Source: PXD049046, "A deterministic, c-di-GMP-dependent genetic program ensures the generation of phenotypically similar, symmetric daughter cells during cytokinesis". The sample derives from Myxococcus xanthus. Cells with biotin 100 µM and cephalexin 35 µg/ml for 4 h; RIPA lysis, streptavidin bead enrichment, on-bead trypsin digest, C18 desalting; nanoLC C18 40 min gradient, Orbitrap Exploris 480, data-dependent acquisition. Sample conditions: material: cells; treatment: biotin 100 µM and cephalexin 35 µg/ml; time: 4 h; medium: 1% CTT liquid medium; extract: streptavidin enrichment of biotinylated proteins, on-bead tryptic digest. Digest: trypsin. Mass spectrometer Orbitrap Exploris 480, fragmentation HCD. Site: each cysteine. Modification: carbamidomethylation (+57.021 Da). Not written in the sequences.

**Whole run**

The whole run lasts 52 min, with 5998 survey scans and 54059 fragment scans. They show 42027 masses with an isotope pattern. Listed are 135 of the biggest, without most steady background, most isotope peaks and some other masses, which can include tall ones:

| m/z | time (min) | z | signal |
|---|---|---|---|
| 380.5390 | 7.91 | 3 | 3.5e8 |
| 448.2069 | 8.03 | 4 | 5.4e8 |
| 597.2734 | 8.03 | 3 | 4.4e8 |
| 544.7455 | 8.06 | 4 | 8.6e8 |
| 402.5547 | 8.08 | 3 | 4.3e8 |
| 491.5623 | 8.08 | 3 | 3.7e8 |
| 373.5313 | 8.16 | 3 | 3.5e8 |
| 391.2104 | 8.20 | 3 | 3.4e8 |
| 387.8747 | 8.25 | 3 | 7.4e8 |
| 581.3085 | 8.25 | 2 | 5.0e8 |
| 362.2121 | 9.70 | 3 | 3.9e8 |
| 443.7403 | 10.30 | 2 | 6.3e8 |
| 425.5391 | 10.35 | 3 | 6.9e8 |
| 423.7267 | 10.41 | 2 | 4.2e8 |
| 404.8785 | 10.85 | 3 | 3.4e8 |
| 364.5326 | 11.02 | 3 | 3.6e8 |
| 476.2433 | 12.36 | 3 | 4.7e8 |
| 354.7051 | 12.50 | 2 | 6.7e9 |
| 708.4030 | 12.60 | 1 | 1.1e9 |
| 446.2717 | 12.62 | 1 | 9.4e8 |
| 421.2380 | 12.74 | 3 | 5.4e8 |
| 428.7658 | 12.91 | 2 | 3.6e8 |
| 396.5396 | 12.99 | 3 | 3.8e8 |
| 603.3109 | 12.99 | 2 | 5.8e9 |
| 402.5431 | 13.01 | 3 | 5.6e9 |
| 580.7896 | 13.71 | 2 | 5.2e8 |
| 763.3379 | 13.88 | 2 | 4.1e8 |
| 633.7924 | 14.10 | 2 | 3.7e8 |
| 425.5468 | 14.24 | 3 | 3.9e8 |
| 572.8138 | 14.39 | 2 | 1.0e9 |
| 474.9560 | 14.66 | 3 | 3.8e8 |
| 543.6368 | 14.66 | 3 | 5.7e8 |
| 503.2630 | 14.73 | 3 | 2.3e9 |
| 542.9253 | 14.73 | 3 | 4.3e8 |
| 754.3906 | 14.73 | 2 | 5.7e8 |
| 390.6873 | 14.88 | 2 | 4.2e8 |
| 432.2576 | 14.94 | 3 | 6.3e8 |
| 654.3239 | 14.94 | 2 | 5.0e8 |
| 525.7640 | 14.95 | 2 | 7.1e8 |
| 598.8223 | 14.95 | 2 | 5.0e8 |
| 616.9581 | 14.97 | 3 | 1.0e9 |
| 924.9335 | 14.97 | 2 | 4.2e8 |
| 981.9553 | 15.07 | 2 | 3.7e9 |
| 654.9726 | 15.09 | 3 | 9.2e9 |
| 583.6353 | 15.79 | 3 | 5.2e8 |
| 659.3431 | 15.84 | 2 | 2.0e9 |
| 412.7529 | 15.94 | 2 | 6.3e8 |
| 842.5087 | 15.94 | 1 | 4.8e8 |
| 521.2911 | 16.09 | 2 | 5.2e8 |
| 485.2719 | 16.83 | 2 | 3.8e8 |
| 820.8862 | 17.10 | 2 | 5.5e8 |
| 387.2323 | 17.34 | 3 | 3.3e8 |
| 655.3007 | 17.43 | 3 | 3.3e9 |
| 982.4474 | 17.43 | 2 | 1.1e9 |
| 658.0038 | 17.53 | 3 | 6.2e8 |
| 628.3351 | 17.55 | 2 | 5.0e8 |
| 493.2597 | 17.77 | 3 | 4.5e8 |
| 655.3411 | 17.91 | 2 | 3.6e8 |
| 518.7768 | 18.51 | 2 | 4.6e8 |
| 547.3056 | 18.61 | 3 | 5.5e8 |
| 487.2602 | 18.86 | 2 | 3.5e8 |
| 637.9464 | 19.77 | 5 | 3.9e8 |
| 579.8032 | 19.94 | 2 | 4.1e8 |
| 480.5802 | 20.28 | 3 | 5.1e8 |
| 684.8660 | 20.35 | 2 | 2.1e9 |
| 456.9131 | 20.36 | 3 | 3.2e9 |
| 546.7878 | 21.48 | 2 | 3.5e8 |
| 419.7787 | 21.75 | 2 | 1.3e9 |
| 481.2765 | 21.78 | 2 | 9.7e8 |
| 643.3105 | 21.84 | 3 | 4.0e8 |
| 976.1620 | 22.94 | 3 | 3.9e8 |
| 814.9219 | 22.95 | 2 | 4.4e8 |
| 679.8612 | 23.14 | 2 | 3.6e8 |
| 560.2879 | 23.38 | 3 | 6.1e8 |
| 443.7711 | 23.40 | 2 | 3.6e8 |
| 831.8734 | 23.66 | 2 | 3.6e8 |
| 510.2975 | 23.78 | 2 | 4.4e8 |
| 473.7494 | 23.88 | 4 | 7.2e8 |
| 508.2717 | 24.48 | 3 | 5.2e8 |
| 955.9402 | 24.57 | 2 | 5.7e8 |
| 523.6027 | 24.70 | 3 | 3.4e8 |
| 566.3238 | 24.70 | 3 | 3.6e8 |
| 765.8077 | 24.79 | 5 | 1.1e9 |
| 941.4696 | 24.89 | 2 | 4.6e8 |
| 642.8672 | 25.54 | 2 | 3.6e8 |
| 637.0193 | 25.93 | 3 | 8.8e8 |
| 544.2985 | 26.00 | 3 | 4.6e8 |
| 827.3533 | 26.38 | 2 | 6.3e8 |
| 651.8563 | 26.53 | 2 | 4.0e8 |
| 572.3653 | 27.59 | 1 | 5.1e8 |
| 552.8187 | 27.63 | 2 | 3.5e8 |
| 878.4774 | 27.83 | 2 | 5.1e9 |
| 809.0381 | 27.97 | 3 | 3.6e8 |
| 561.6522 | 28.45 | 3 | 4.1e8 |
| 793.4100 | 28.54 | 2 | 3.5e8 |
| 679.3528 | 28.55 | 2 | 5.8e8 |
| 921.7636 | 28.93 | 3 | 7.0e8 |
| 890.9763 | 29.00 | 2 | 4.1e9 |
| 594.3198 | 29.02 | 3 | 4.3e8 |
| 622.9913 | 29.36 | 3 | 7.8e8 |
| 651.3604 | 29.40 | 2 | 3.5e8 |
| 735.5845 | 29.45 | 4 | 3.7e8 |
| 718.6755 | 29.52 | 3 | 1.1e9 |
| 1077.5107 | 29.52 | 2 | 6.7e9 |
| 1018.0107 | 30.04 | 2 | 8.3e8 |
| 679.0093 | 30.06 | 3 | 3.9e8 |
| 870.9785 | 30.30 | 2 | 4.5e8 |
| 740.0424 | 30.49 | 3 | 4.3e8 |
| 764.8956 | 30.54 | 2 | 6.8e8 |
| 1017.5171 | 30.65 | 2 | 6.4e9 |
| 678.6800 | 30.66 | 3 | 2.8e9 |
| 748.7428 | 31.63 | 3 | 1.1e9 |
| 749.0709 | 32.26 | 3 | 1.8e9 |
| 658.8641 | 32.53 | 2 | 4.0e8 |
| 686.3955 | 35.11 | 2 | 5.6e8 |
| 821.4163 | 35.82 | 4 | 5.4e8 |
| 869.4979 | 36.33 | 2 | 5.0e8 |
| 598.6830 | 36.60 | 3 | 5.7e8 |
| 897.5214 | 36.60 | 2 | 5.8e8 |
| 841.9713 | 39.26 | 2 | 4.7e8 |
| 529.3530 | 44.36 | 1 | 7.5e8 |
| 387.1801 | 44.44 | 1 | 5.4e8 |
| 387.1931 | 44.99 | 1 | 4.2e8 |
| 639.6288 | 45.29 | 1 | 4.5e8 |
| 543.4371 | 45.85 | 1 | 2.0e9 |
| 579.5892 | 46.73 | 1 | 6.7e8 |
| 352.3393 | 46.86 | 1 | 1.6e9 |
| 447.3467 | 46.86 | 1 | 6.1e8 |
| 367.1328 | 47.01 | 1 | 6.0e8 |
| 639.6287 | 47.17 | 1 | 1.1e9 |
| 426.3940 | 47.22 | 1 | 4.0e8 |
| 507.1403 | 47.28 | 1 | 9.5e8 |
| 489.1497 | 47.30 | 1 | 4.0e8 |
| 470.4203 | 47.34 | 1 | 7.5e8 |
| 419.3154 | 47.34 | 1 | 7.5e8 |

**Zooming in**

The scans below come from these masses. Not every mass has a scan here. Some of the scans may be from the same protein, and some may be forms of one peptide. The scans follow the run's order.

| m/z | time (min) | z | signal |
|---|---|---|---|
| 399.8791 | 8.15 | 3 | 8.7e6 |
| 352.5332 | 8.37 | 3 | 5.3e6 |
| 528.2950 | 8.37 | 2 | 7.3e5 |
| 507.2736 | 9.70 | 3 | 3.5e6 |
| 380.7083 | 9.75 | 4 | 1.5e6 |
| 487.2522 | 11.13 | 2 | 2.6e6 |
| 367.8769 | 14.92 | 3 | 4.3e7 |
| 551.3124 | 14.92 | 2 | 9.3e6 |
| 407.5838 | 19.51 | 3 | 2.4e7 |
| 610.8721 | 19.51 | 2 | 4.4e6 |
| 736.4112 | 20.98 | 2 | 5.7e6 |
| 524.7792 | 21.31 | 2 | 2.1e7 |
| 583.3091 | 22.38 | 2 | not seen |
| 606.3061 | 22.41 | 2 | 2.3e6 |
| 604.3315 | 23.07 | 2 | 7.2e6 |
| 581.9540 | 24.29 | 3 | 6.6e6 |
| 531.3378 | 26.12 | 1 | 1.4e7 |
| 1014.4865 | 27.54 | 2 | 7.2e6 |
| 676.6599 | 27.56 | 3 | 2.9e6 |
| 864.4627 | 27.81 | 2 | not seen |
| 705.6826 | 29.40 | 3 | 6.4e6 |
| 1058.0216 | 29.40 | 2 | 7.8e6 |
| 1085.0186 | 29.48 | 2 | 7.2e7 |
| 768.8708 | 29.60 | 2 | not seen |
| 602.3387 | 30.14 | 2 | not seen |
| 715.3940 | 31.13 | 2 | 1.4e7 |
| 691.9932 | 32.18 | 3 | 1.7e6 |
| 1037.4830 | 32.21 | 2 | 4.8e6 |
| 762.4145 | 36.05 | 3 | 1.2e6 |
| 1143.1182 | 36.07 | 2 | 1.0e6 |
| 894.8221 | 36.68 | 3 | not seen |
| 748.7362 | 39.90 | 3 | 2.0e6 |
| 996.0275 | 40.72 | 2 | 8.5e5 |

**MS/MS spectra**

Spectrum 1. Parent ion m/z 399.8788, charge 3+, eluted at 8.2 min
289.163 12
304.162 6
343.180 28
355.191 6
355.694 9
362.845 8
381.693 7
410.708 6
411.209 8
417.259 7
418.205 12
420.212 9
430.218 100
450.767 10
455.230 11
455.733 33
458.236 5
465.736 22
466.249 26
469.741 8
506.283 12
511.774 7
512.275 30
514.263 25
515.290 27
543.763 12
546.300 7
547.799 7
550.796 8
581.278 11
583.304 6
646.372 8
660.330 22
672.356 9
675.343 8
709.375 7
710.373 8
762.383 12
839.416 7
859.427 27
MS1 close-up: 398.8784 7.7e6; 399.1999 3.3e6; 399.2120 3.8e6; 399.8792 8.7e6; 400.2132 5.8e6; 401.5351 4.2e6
Possible sequences:
1. AVPAPSEKEGGR, probability 99%
From: non-specific serine/threonine protein kinase (MXAN_4841, Q1D2X1)
Matched peaks:
289.16,y3
418.21,y4
546.30,y5
675.34,y6
381.69,y7++
859.43,y8
430.22,y8++
465.74,y9++
514.26,y10++
343.18,y10+++

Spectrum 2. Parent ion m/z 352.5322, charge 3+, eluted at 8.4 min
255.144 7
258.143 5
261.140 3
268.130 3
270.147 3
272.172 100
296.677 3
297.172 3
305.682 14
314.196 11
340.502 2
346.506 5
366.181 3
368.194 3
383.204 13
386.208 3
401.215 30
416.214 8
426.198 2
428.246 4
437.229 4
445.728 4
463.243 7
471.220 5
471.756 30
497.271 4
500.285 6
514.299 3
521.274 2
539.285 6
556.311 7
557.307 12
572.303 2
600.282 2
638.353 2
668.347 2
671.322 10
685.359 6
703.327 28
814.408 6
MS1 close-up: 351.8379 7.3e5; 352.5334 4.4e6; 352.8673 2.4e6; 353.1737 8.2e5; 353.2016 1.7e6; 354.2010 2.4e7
Possible sequences:
1. LKEQGVEPR, probability 99%
From: Glycerol kinase (glpK, Q1CXI5)
Matched peaks:
272.17,y2
401.22,y3
500.29,y4
557.31,y5
685.36,y6
814.41,y7
471.76,y8++
556.31,b5
255.14,y2-NH3
383.20,y3-H2O
463.24,y8-NH3++
539.29,b5-NH3
270.15,b5-NH3++
638.35,b6-NH3

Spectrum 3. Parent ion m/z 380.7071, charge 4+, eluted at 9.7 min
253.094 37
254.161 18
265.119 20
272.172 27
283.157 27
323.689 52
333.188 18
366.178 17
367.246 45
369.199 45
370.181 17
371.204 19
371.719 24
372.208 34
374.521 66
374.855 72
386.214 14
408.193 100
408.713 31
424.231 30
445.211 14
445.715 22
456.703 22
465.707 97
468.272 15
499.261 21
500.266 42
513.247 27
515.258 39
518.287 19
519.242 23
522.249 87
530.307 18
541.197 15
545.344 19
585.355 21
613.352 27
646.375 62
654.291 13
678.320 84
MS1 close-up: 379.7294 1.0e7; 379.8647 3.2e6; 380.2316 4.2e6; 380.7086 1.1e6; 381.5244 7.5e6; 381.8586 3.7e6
Possible sequences:
1. RPLVGNNVSHANNK, probability 60%
From: Large ribosomal subunit protein bL28 (rpmB, A0A4Y6AIZ9), if the peptide is right
Matched peaks:
254.16,b2
367.25,b3
519.24,y10-NH3++

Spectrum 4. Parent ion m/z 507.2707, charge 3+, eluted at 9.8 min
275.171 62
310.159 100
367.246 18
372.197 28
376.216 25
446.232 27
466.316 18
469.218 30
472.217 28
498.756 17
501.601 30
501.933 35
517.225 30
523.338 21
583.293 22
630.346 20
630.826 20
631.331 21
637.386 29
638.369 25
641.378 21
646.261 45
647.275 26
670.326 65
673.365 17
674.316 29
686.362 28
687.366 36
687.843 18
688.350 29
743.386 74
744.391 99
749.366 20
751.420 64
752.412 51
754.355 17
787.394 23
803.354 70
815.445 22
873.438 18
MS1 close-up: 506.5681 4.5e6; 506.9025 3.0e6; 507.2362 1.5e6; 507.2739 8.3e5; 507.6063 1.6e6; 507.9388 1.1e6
Possible sequences:
1. RPLVGNNVSHANNK, probability 90%
From: Large ribosomal subunit protein bL28 (rpmB, A0A4Y6AIZ9)
Matched peaks:
446.23,y4
583.29,y5
670.33,y6
367.25,b3
466.32,b4
523.34,b5
637.39,b6
751.42,b7
376.22,b7++
687.37,b13++
673.37,y13-H2O++
501.60,precursor-NH3+++
501.93,precursor-NH3+++ isotope

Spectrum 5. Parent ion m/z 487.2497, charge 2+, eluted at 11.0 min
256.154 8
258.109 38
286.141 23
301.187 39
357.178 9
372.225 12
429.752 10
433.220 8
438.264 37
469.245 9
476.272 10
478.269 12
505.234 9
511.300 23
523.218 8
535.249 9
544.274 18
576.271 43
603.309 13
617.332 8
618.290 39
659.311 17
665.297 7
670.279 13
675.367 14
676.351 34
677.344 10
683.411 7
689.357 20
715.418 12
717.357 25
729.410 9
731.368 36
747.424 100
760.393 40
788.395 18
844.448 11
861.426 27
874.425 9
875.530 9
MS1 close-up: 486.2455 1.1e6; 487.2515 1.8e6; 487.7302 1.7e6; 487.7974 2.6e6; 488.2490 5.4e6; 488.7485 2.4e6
Possible sequences:
1. VGDELSPTR, probability 60%
From: Outer membrane protein assembly factor BamA (BHS09_23415, A0AAE6G2E6), if the peptide is right
Matched peaks:
874.43,y8

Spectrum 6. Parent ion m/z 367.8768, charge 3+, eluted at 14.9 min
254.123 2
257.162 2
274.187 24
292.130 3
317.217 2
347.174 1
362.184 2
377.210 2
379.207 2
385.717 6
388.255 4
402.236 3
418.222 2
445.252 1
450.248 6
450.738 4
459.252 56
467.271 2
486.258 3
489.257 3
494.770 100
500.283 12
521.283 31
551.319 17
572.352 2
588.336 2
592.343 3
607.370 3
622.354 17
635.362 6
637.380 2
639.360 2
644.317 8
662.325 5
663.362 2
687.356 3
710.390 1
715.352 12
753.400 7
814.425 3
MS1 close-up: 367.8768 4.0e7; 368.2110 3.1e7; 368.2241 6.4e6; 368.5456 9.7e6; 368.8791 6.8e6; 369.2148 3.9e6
Possible sequences:
1. IAFNRPEVR, probability 99%
From: 1,4-dihydroxy-2-naphthoyl-CoA synthase (menB, A0A4Y6B1Y3)
Matched peaks:
274.19,y2
500.28,y4
385.72,y6++
459.25,y7++
494.77,y8++
257.16,y2-NH3
639.36,y5-NH3
753.40,y6-NH3
450.25,y7-H2O++
450.74,y7-NH3++
486.26,y8-NH3++
418.22,int. FNR
489.26,int. AFNR

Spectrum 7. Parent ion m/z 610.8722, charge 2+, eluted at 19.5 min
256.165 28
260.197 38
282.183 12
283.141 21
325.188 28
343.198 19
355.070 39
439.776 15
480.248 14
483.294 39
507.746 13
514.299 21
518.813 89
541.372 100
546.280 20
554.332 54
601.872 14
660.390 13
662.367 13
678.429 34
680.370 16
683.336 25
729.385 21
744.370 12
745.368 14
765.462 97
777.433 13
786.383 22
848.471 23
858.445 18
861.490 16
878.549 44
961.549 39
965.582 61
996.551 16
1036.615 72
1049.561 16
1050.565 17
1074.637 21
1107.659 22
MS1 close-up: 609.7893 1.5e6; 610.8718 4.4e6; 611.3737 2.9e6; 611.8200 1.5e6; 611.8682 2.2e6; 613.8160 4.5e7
Possible sequences:
1. LAASLSHPAILK, probability 99%
From: non-specific serine/threonine protein kinase (MXAN_4841, Q1D2X1)
Matched peaks:
260.20,y2
541.37,y5
678.43,y6
765.46,y7
878.55,y8
439.78,y8++
965.58,y9
483.29,y9++
1036.62,y10
518.81,y10++
1107.66,y11
554.33,y11++
256.17,b3
343.20,b4
680.37,b7
777.43,b8
848.47,b9
961.55,b10
1074.64,b11
325.19,b4-H2O
662.37,b7-H2O
601.87,precursor-H2O++
282.18,int. PAI

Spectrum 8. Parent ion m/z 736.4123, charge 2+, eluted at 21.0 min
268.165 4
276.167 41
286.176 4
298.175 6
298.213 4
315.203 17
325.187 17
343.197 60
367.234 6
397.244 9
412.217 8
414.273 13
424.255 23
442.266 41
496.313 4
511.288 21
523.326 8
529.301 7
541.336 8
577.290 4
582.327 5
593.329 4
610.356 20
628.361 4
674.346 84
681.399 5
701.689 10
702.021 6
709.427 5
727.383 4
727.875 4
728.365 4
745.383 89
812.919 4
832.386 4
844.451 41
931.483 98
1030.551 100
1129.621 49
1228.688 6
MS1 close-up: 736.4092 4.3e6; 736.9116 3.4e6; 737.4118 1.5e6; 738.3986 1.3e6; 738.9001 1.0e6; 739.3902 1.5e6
Possible sequences:
1. GSVVVVSVAPSVDTR, probability 99%
From: Lipid hydroperoxide peroxidase (BHS09_32640, A0AAE6KVB8)
Matched peaks:
276.17,y2
577.29,y5
674.35,y6
745.38,y7
844.45,y8
931.48,y9
1030.55,y10
1129.62,y11
1228.69,y12
343.20,b4
442.27,b5
541.34,b6
628.36,b7
325.19,b4-H2O
424.26,b5-H2O
523.33,b6-H2O
610.36,b7-H2O
709.43,b8-H2O
315.20,a4
414.27,a5
268.17,int. VAP
286.18,int. SVV
298.21,int. VVV

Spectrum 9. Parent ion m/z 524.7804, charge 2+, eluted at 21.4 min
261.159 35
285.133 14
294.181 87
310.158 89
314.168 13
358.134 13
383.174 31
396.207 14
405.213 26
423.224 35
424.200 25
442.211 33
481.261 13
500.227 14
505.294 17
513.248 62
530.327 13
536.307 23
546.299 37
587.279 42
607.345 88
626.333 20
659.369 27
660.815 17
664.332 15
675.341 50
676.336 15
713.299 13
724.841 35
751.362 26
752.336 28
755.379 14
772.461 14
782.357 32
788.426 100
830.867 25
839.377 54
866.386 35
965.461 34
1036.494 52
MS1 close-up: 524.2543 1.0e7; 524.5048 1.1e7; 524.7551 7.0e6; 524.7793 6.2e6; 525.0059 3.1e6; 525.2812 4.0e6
Possible sequences:
1. SK[Biotin]AIEFK, probability 90%
From: non-specific serine/threonine protein kinase (MXAN_4841, Q1D2X1)
Matched peaks:
294.18,y2
423.22,y3
536.31,y4
607.35,y5
481.26,y6++
442.21,b2
513.25,b3
626.33,b4
755.38,b5
405.21,y3-H2O
424.20,b2-H2O
314.17,int. AIE

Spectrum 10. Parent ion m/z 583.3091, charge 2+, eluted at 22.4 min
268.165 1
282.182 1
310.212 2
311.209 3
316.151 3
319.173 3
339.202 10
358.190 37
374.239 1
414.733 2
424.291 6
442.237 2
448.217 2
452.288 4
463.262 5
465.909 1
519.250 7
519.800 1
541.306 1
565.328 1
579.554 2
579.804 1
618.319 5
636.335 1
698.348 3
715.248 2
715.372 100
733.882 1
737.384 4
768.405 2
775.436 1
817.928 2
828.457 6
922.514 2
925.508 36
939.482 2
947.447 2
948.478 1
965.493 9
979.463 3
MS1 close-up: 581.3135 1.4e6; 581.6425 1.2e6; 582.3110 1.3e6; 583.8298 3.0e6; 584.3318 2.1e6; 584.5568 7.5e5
Possible sequences:
1. TVDLTFDVQK, probability 90%
From: Outer membrane protein assembly factor BamA (BHS09_23415, A0AAE6G2E6)
Matched peaks:
374.24,y3
636.34,y5
737.38,y6
965.49,y8
316.15,b3
618.32,y5-H2O

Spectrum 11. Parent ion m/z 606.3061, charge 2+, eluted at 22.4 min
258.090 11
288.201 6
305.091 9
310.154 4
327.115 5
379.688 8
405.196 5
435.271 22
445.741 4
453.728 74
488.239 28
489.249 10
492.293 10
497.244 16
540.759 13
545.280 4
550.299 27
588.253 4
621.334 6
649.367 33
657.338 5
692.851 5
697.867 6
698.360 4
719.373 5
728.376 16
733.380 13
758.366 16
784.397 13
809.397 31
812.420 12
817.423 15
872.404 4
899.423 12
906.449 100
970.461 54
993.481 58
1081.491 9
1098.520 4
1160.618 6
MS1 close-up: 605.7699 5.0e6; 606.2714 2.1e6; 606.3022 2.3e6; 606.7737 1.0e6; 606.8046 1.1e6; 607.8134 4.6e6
Possible sequences:
1. IQADYEGFIR, probability 99%
From: Outer membrane protein assembly factor BamA (BHS09_23415, A0AAE6G2E6)
Matched peaks:
288.20,y2
435.27,y3
492.29,y4
621.33,y5
784.40,y6
899.42,y7
970.46,y8
1098.52,y9
1081.49,y9-NH3
540.76,y9-H2O++
Likely also present: GCSPCVDFLR, 2+, precursor 605.77. Ions: b3 305.09, y4 550.30, y5 649.37, y6 809.40, y7 906.45, y8 993.48

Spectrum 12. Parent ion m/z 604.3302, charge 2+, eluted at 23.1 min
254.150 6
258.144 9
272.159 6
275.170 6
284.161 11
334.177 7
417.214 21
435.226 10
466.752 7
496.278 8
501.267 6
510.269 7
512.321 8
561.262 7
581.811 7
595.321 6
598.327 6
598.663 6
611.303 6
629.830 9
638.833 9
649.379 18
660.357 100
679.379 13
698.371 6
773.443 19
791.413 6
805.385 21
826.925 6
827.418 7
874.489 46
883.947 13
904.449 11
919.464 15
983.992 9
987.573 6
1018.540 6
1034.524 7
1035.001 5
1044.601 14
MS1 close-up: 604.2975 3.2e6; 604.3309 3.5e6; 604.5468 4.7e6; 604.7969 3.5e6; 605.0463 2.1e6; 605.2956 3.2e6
Possible sequences:
1. YGITIPSESLK, probability 99%
From: Acyl carrier protein (BHS09_21170, A0A4Y6AJL4)
Matched peaks:
660.36,y6
773.44,y7
874.49,y8
987.57,y9
1044.60,y10
334.18,b3
435.23,b4
417.21,b4-H2O
254.15,int. GIT-H2O
272.16,int. GIT
Likely also present: STLVGHDTFTK, 2+, precursor 603.31. Ions: y4 496.28, b6 595.32, y5 611.30, y7 805.39, y8 904.45

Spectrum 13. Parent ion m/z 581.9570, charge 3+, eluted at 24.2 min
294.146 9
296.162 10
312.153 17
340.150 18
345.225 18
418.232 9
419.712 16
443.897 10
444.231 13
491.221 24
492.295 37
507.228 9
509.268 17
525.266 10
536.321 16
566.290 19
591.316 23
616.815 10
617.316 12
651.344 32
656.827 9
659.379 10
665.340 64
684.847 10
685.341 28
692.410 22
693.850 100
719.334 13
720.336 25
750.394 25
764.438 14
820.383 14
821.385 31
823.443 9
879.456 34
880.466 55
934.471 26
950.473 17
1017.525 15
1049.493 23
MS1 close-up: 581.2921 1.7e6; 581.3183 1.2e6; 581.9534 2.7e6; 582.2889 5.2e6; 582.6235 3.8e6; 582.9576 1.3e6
Possible sequences:
1. EDLGPTNHGMSLFVAR, probability 99%
From: non-specific serine/threonine protein kinase (MXAN_4841, Q1D2X1)
Matched peaks:
345.23,y3
492.30,y4
692.41,y6
823.44,y7
880.47,y8
1017.53,y9
509.27,y9++
566.29,y10++
616.82,y11++
665.34,y12++
693.85,y13++
750.39,y14++
656.83,y12-NH3++
684.85,y13-H2O++
685.34,y13-NH3++
340.15,b3-H2O
507.23,int. PTNHG
617.32,y11++ isotope

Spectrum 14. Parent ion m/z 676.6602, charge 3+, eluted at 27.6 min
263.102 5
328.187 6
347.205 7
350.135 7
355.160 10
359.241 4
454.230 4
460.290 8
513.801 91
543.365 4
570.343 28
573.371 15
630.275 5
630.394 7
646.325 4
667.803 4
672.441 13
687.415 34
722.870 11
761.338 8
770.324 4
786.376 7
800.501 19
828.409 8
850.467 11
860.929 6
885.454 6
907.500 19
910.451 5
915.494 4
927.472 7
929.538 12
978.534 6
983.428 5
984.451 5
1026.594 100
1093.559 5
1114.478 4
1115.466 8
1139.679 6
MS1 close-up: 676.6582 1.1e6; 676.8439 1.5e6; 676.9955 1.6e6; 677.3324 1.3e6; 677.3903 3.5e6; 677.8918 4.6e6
Possible sequences:
1. QTDADVASFDAGYGSALLAR, probability 90%
From: 1,4-dihydroxy-2-naphthoyl-CoA synthase (menB, A0A4Y6B1Y3)
Matched peaks:
359.24,y3
543.37,y5
630.39,y6
687.42,y7
850.47,y8
907.50,y9
978.53,y10
1093.56,y11
630.28,b6
770.32,b8-H2O
Likely also present: DVLPEQVLITAR, 2+, precursor 677.39. Ions: b3 328.19, y3 347.21, y4 460.29, y5 573.37, y6 672.44, y7 800.50, y8 929.54, y9 1026.59, y10 1139.68

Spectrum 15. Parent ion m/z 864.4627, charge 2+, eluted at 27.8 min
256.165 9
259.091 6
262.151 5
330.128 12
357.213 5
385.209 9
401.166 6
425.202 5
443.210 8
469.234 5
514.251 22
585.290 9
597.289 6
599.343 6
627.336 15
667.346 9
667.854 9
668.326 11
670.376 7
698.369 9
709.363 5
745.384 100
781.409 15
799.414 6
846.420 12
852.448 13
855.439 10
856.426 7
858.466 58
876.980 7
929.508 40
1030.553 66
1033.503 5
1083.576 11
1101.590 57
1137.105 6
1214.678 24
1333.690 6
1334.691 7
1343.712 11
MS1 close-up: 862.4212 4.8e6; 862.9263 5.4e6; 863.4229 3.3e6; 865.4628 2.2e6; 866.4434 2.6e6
Possible sequences:
1. ALAEELATALPASEVSR, probability 99%
From: Hemin transport protein HemS (hemS, Q1DCP8)
Matched peaks:
262.15,y2
745.38,y7
858.47,y8
929.51,y9
1030.55,y10
1101.59,y11
1214.68,y12
1343.71,y13
256.17,b3
385.21,b4
514.25,b5
627.34,b6
698.37,b7
799.41,b8
1083.58,y11-H2O
781.41,b8-H2O
852.45,b9-H2O
357.21,a4
599.34,a6
670.38,a7
259.09,int. EE
330.13,int. AEE
443.21,int. LAEE

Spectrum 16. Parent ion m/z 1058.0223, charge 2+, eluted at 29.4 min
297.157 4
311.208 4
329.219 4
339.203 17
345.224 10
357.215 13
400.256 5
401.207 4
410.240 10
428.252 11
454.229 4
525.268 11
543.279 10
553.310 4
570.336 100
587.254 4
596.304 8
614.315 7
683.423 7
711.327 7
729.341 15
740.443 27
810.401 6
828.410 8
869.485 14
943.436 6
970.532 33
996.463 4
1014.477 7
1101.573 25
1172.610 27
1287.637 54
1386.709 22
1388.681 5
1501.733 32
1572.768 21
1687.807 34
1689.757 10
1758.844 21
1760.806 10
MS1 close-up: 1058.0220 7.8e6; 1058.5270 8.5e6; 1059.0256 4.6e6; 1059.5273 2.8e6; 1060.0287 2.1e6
Possible sequences:
1. AATLADADVDAMTEGLPQGLR, probability 99%
From: non-specific serine/threonine protein kinase (MXAN_4841, Q1D2X1)
Matched peaks:
345.22,y3
570.34,y5
683.42,y6
740.44,y7
869.49,y8
970.53,y9
1101.57,y10
1172.61,y11
1287.64,y12
1386.71,y13
1501.73,y14
1572.77,y15
1687.81,y16
1758.84,y17
357.22,b4
428.25,b5
543.28,b6
614.32,b7
729.34,b8
828.41,b9
943.44,b10
1014.48,b11
553.31,y5-NH3
339.20,b4-H2O
410.24,b5-H2O
525.27,b6-H2O
596.30,b7-H2O
711.33,b8-H2O
810.40,b9-H2O
996.46,b11-H2O
329.22,a4
400.26,a5
401.21,int. TLAD

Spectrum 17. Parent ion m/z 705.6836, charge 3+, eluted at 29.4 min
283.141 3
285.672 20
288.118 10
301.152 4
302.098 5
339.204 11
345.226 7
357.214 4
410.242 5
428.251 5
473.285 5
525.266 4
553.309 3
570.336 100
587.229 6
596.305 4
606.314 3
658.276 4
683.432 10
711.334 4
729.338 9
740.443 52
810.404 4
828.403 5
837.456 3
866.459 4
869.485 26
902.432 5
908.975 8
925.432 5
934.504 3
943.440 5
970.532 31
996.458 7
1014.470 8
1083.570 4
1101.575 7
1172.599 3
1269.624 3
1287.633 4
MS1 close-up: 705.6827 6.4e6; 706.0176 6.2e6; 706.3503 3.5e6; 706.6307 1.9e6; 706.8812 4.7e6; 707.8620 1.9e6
The same neutral mass as scan 16, in a different charge state and at about the same time. Shared peaks include that scan's y3, y5, y7, y8, y9, y10, y11 and y12.
Possible sequences:
1. AATLADADVDAMTEGLPQGLR, probability 99%
From: non-specific serine/threonine protein kinase (MXAN_4841, Q1D2X1)
Matched peaks:
345.23,y3
473.29,y4
570.34,y5
285.67,y5++
740.44,y7
869.49,y8
970.53,y9
1101.58,y10
1172.60,y11
1287.63,y12
357.21,b4
428.25,b5
729.34,b8
828.40,b9
943.44,b10
1014.47,b11
553.31,y5-NH3
1083.57,y10-H2O
1269.62,y12-H2O
339.20,b4-H2O
410.24,b5-H2O
525.27,b6-H2O
596.31,b7-H2O
711.33,b8-H2O
810.40,b9-H2O
925.43,b10-H2O
996.46,b11-H2O
283.14,int. PQG
288.12,int. TEG
302.10,int. DAD

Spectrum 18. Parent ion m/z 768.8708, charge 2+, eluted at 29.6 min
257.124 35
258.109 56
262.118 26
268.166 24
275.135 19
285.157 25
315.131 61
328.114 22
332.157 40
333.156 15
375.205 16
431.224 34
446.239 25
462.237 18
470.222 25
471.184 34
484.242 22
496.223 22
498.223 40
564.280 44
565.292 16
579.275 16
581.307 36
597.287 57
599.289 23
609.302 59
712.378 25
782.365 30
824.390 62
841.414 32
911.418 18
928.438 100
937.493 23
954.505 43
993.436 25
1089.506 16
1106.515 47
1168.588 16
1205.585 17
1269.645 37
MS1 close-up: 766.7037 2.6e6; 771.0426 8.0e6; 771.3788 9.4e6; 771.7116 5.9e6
Possible sequences:
1. YAFNLPDDGLVGQQ, probability 90%
From: 1,4-dihydroxy-2-naphthoyl-CoA synthase (menB, A0A4Y6B1Y3)
Matched peaks:
275.14,y2
332.16,y3
431.22,y4
928.44,y9
496.22,b4
609.30,b5
993.44,b9
1106.52,b10
1205.59,b11
257.12,y2-H2O
258.11,y2-NH3
315.13,y3-NH3
911.42,y9-NH3
581.31,a5
285.16,int. VGQ
328.11,int. PDD
333.16,int. AFN
375.21,int. FNL
446.24,int. AFNL
498.22,int. PDDGL
597.29,int. PDDGLV

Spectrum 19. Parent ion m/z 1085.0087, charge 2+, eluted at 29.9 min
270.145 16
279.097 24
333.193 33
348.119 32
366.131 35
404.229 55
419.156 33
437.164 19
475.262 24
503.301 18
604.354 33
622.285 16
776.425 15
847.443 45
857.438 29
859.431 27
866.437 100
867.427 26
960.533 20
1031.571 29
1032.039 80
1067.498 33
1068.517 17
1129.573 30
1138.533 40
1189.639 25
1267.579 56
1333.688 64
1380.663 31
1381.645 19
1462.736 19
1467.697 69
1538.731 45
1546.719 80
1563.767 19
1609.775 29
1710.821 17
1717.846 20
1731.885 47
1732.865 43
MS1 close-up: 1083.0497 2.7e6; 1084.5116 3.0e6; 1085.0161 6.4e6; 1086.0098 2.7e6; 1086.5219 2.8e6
Possible sequences:
1. IQ[Deamidated]DTTAASLEACMSTIAGTAR, probability 90%
From: Large ribosomal subunit protein uL11 (rplK, Q1D7U7)
Matched peaks:
404.23,y4
475.26,y5
776.43,y8
1067.50,y10
1138.53,y11
1267.58,y12
1380.66,y13
1467.70,y14
1538.73,y15
1609.78,y16
1710.82,y17

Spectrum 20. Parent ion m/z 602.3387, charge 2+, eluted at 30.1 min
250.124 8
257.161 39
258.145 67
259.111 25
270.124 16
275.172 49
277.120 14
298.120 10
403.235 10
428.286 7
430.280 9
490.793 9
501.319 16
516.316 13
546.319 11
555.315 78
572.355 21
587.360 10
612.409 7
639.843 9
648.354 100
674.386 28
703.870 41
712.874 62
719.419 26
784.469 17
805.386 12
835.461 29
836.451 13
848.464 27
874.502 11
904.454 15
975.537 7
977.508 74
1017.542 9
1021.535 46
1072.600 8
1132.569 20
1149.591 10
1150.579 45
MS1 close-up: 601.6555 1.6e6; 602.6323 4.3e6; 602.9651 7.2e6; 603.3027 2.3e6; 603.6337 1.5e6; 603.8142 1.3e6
Possible sequences:
1. LIEEFAAALAR, probability 99%
From: Uncharacterized protein (BHS09_00535, A0AAE6FV06)
Matched peaks:
430.28,y4
501.32,y5
572.36,y6
719.42,y7
848.46,y8
977.51,y9
1072.60,y10-H2O

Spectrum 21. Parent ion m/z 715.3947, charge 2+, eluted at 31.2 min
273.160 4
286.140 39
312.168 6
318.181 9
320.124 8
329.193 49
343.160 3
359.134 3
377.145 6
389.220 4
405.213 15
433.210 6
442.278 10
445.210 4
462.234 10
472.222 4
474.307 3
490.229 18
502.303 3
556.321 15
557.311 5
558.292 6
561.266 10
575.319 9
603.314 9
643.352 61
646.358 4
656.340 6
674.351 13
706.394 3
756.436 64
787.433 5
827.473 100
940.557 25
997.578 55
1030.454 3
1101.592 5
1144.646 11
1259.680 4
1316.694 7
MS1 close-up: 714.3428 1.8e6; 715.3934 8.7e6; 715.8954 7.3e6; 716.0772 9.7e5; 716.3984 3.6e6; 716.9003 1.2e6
Possible sequences:
1. LGDFGLALSNLPGR, probability 99%
From: non-specific serine/threonine protein kinase (MXAN_4841, Q1D2X1)
Matched peaks:
329.19,y3
442.28,y4
556.32,y5
643.35,y6
756.44,y7
827.47,y8
940.56,y9
997.58,y10
1144.65,y11
1259.68,y12
1316.69,y13
286.14,b3
433.21,b4
490.23,b5
603.31,b6
674.35,b7
787.43,b8
1101.59,b11
312.17,y3-NH3
472.22,b5-H2O
656.34,b7-H2O
405.21,a4
462.23,a5
575.32,a6
646.36,a7
706.39,precursor-H2O++
318.18,int. FGL
320.12,int. GDF
377.15,int. GDFG
389.22,int. FGLA

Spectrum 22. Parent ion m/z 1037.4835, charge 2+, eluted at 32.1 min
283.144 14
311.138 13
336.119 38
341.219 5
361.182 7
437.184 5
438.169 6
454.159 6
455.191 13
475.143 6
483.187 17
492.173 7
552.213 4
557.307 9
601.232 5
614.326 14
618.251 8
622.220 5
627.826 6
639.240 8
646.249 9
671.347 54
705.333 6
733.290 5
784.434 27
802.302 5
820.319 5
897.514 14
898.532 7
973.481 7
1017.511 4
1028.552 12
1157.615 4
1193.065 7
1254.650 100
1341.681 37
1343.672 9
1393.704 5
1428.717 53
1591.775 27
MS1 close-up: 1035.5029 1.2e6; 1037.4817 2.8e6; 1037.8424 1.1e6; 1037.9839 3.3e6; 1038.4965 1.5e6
Possible sequences:
1. GDYFYSSPEMLLGGPVDAR, probability 99%
From: non-specific serine/threonine protein kinase (MXAN_4841, Q1D2X1)
Matched peaks:
361.18,y3
557.31,y5
614.33,y6
671.35,y7
784.43,y8
897.51,y9
1028.55,y10
1254.65,y12
627.83,y12++
1341.68,y13
1428.72,y14
1591.78,y15
336.12,b3
483.19,b4
646.25,b5
733.29,b6
820.32,b7
802.30,b7-H2O
455.19,a4
618.25,a5
283.14,int. YF-CO
311.14,int. YF
341.22,int. LLGG

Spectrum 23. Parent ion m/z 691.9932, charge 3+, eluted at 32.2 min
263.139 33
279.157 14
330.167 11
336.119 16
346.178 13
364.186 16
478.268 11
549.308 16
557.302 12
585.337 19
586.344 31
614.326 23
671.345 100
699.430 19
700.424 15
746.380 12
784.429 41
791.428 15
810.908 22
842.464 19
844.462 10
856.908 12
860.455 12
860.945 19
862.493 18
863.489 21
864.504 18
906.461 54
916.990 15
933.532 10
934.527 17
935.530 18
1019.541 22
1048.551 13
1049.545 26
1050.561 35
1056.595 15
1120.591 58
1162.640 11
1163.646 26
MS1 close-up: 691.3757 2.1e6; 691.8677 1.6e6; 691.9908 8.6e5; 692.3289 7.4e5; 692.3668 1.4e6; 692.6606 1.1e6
The same neutral mass as scan 22, at another charge and at about the same time. Shared peaks include scan 22's b3, y5, y6, y7 and y8.
Possible sequences:
1. GDYFYSSPEMLLGGPVDAR, probability 90%
From: non-specific serine/threonine protein kinase (MXAN_4841, Q1D2X1)
Matched peaks:
557.30,y5
279.16,y5++
614.33,y6
671.35,y7
784.43,y8
336.12,b3

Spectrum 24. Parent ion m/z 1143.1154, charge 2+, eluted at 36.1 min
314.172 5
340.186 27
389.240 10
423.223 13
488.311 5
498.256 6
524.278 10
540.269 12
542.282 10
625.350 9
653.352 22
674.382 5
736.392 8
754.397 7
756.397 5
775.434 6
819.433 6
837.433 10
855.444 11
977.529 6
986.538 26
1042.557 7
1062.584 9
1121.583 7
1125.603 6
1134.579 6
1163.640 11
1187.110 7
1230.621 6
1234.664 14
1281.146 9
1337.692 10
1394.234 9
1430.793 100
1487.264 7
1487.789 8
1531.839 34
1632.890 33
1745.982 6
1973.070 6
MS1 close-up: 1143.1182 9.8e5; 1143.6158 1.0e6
Possible sequences:
1. LAEPELTTPVATSSLTWVLEK, probability 99%
From: Hemin transport protein HemS (hemS, Q1DCP8)
Matched peaks:
389.24,y3
488.31,y4
674.38,y5
775.43,y6
1062.58,y9
1163.64,y10
1234.66,y11
1430.79,y13
1531.84,y14
1632.89,y15
1745.98,y16
986.54,y18++
314.17,b3
540.27,b5
653.35,b6
754.40,b7
855.44,b8
977.53,y18-H2O++
1042.56,y19-NH3++
736.39,b7-H2O
837.43,b8-H2O
340.19,int. PEL
542.28,int. PELTT

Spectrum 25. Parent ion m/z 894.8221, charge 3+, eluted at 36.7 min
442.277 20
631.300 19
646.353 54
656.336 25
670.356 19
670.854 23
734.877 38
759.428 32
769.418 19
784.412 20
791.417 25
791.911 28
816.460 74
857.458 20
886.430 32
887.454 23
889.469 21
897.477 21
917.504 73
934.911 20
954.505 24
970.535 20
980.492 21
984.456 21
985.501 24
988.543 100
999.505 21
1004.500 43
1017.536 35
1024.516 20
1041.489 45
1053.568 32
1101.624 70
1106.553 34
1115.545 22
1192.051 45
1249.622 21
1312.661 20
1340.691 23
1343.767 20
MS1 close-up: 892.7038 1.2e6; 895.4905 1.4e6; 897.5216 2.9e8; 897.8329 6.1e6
Possible sequences:
1. IRDAAEQLGVSEAQLLATGLGESVVR, probability 90%
From: Hemin transport protein HemS (hemS, Q1DCP8)
Matched peaks:
646.35,y6
759.43,y7
816.46,y8
917.50,y9
988.54,y10
1101.62,y11
656.34,b6
897.48,b8
954.51,b9
1053.57,b10
1340.69,b13
670.85,b13++
734.88,b14++
791.42,b15++
442.28,y4-H2O
970.54,y10-H2O

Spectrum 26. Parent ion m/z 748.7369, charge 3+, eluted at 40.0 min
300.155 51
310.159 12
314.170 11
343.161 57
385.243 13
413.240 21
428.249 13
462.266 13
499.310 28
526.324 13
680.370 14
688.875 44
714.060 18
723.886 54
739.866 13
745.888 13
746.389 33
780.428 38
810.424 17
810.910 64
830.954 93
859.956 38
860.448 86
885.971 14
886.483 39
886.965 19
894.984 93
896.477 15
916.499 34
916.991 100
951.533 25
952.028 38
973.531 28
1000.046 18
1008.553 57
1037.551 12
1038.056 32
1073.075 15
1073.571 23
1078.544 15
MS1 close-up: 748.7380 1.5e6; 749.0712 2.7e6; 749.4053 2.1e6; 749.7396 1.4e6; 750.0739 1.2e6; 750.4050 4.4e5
Possible sequences:
1. VENLQTISAIADLVYDARPR, probability 90%
From: Acyl carrier protein (BHS09_21170, A0A4Y6AJL4)
Matched peaks:
499.31,y4
680.37,y12++
723.89,y13++
780.43,y14++
830.95,y15++
894.98,y16++
951.53,y17++
1008.55,y18++
1073.08,y19++
343.16,b3
885.97,y16-H2O++
886.48,y16-NH3++
1000.05,y18-NH3++
300.16,int. IAD
385.24,int. ISAI
413.24,int. IADL
952.03,y17++ isotope
1073.57,y19++ isotope

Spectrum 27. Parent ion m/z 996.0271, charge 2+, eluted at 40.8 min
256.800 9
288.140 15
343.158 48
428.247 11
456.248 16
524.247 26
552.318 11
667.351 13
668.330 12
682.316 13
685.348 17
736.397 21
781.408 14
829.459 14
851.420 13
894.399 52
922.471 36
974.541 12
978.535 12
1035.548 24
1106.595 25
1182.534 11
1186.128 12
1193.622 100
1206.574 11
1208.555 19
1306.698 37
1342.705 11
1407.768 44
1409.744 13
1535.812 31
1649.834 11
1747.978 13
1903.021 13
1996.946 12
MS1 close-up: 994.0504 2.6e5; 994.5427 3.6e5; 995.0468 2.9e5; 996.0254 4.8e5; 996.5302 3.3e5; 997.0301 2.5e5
Possible sequences:
1. VENLQTISAIADLVYDAR, probability 99%
From: Acyl carrier protein (BHS09_21170, A0A4Y6AJL4)
Matched peaks:
524.25,y4
736.40,y6
851.42,y7
922.47,y8
1035.55,y9
1106.60,y10
1193.62,y11
1306.70,y12
1407.77,y13
1535.81,y14
343.16,b3
456.25,b4
685.35,b6
667.35,b6-H2O
668.33,b6-NH3
781.41,b7-NH3

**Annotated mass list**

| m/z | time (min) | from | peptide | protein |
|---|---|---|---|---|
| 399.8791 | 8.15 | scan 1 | AVPAPSEKEGGR | non-specific serine/threonine protein kinase (Q1D2X1) |
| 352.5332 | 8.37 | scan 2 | LKEQGVEPR | glpK |
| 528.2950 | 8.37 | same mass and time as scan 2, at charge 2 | LKEQGVEPR | glpK |
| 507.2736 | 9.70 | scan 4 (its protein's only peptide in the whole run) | RPLVGNNVSHANNK | rpmB (rests on one peptide) |
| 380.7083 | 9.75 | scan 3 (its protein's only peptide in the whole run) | RPLVGNNVSHANNK (uncertain) | rpmB, if the peptide is right (rests on one peptide) |
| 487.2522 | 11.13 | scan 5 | VGDELSPTR (uncertain) | Outer membrane protein assembly factor BamA (A0AAE6G2E6), if the peptide is right |
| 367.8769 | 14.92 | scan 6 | IAFNRPEVR | menB |
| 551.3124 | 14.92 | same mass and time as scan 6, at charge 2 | IAFNRPEVR | menB |
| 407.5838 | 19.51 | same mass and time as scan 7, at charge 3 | LAASLSHPAILK | non-specific serine/threonine protein kinase (Q1D2X1) |
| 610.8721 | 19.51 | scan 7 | LAASLSHPAILK | non-specific serine/threonine protein kinase (Q1D2X1) |
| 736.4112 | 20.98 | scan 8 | GSVVVVSVAPSVDTR | Lipid hydroperoxide peroxidase (A0AAE6KVB8) |
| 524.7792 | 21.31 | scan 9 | SK[Biotin]AIEFK | non-specific serine/threonine protein kinase (Q1D2X1) |
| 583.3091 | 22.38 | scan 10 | TVDLTFDVQK | Outer membrane protein assembly factor BamA (A0AAE6G2E6) |
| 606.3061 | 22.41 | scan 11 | IQADYEGFIR | Outer membrane protein assembly factor BamA (A0AAE6G2E6) |
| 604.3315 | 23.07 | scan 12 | YGITIPSESLK | Acyl carrier protein (A0A4Y6AJL4) |
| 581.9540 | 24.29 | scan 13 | EDLGPTNHGMSLFVAR | non-specific serine/threonine protein kinase (Q1D2X1) |
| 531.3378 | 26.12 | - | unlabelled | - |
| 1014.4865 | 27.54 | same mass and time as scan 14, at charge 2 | QTDADVASFDAGYGSALLAR | menB |
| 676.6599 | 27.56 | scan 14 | QTDADVASFDAGYGSALLAR | menB |
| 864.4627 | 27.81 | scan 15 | ALAEELATALPASEVSR | hemS |
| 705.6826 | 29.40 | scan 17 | AATLADADVDAMTEGLPQGLR | non-specific serine/threonine protein kinase (Q1D2X1) |
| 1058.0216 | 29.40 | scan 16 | AATLADADVDAMTEGLPQGLR | non-specific serine/threonine protein kinase (Q1D2X1) |
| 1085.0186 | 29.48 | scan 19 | IQ[Deamidated]DTTAASLEACMSTIAGTAR | rplK |
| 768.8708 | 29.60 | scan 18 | YAFNLPDDGLVGQQ | menB |
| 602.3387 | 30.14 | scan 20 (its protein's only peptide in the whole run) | LIEEFAAALAR | Uncharacterized protein (A0AAE6FV06) (rests on one peptide) |
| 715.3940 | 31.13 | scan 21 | LGDFGLALSNLPGR | non-specific serine/threonine protein kinase (Q1D2X1) |
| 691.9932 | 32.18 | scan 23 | GDYFYSSPEMLLGGPVDAR | non-specific serine/threonine protein kinase (Q1D2X1) |
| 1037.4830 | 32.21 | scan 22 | GDYFYSSPEMLLGGPVDAR | non-specific serine/threonine protein kinase (Q1D2X1) |
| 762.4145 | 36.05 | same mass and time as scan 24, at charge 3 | LAEPELTTPVATSSLTWVLEK | hemS |
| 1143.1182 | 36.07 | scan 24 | LAEPELTTPVATSSLTWVLEK | hemS |
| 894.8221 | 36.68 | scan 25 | IRDAAEQLGVSEAQLLATGLGESVVR | hemS |
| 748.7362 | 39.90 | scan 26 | VENLQTISAIADLVYDARPR | Acyl carrier protein (A0A4Y6AJL4) |
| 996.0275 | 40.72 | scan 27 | VENLQTISAIADLVYDAR | Acyl carrier protein (A0A4Y6AJL4) |

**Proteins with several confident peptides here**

- Scans 1, 7, 9, 13, 16, 17, 21, 22 and 23: 7 peptides of non-specific serine/threonine protein kinase (MXAN_4841, Q1D2X1). These scans cover residues 22-28, 47-62, 78-89, 103-114, 203-216, 226-244 and 309-329 of its 404 residues.
- Scans 6, 14 and 18: 3 peptides of 1,4-dihydroxy-2-naphthoyl-CoA synthase (menB, A0A4Y6B1Y3). These scans cover residues 35-43, 166-185 and 246-259 of its 297 residues.
- Scans 10 and 11: 2 peptides of Outer membrane protein assembly factor BamA (BHS09_23415, A0AAE6G2E6). These scans cover residues 395-404 and 552-561 of its 828 residues. Scan 5 may belong here too.
- Scans 12, 26 and 27: 3 peptides of Acyl carrier protein (BHS09_21170, A0A4Y6AJL4). These scans cover residues 54-84 of its 86 residues.
- Scans 15, 24 and 25: 3 peptides of Hemin transport protein HemS (hemS, Q1DCP8). These scans cover residues 32-57, 228-248 and 346-362 of its 362 residues.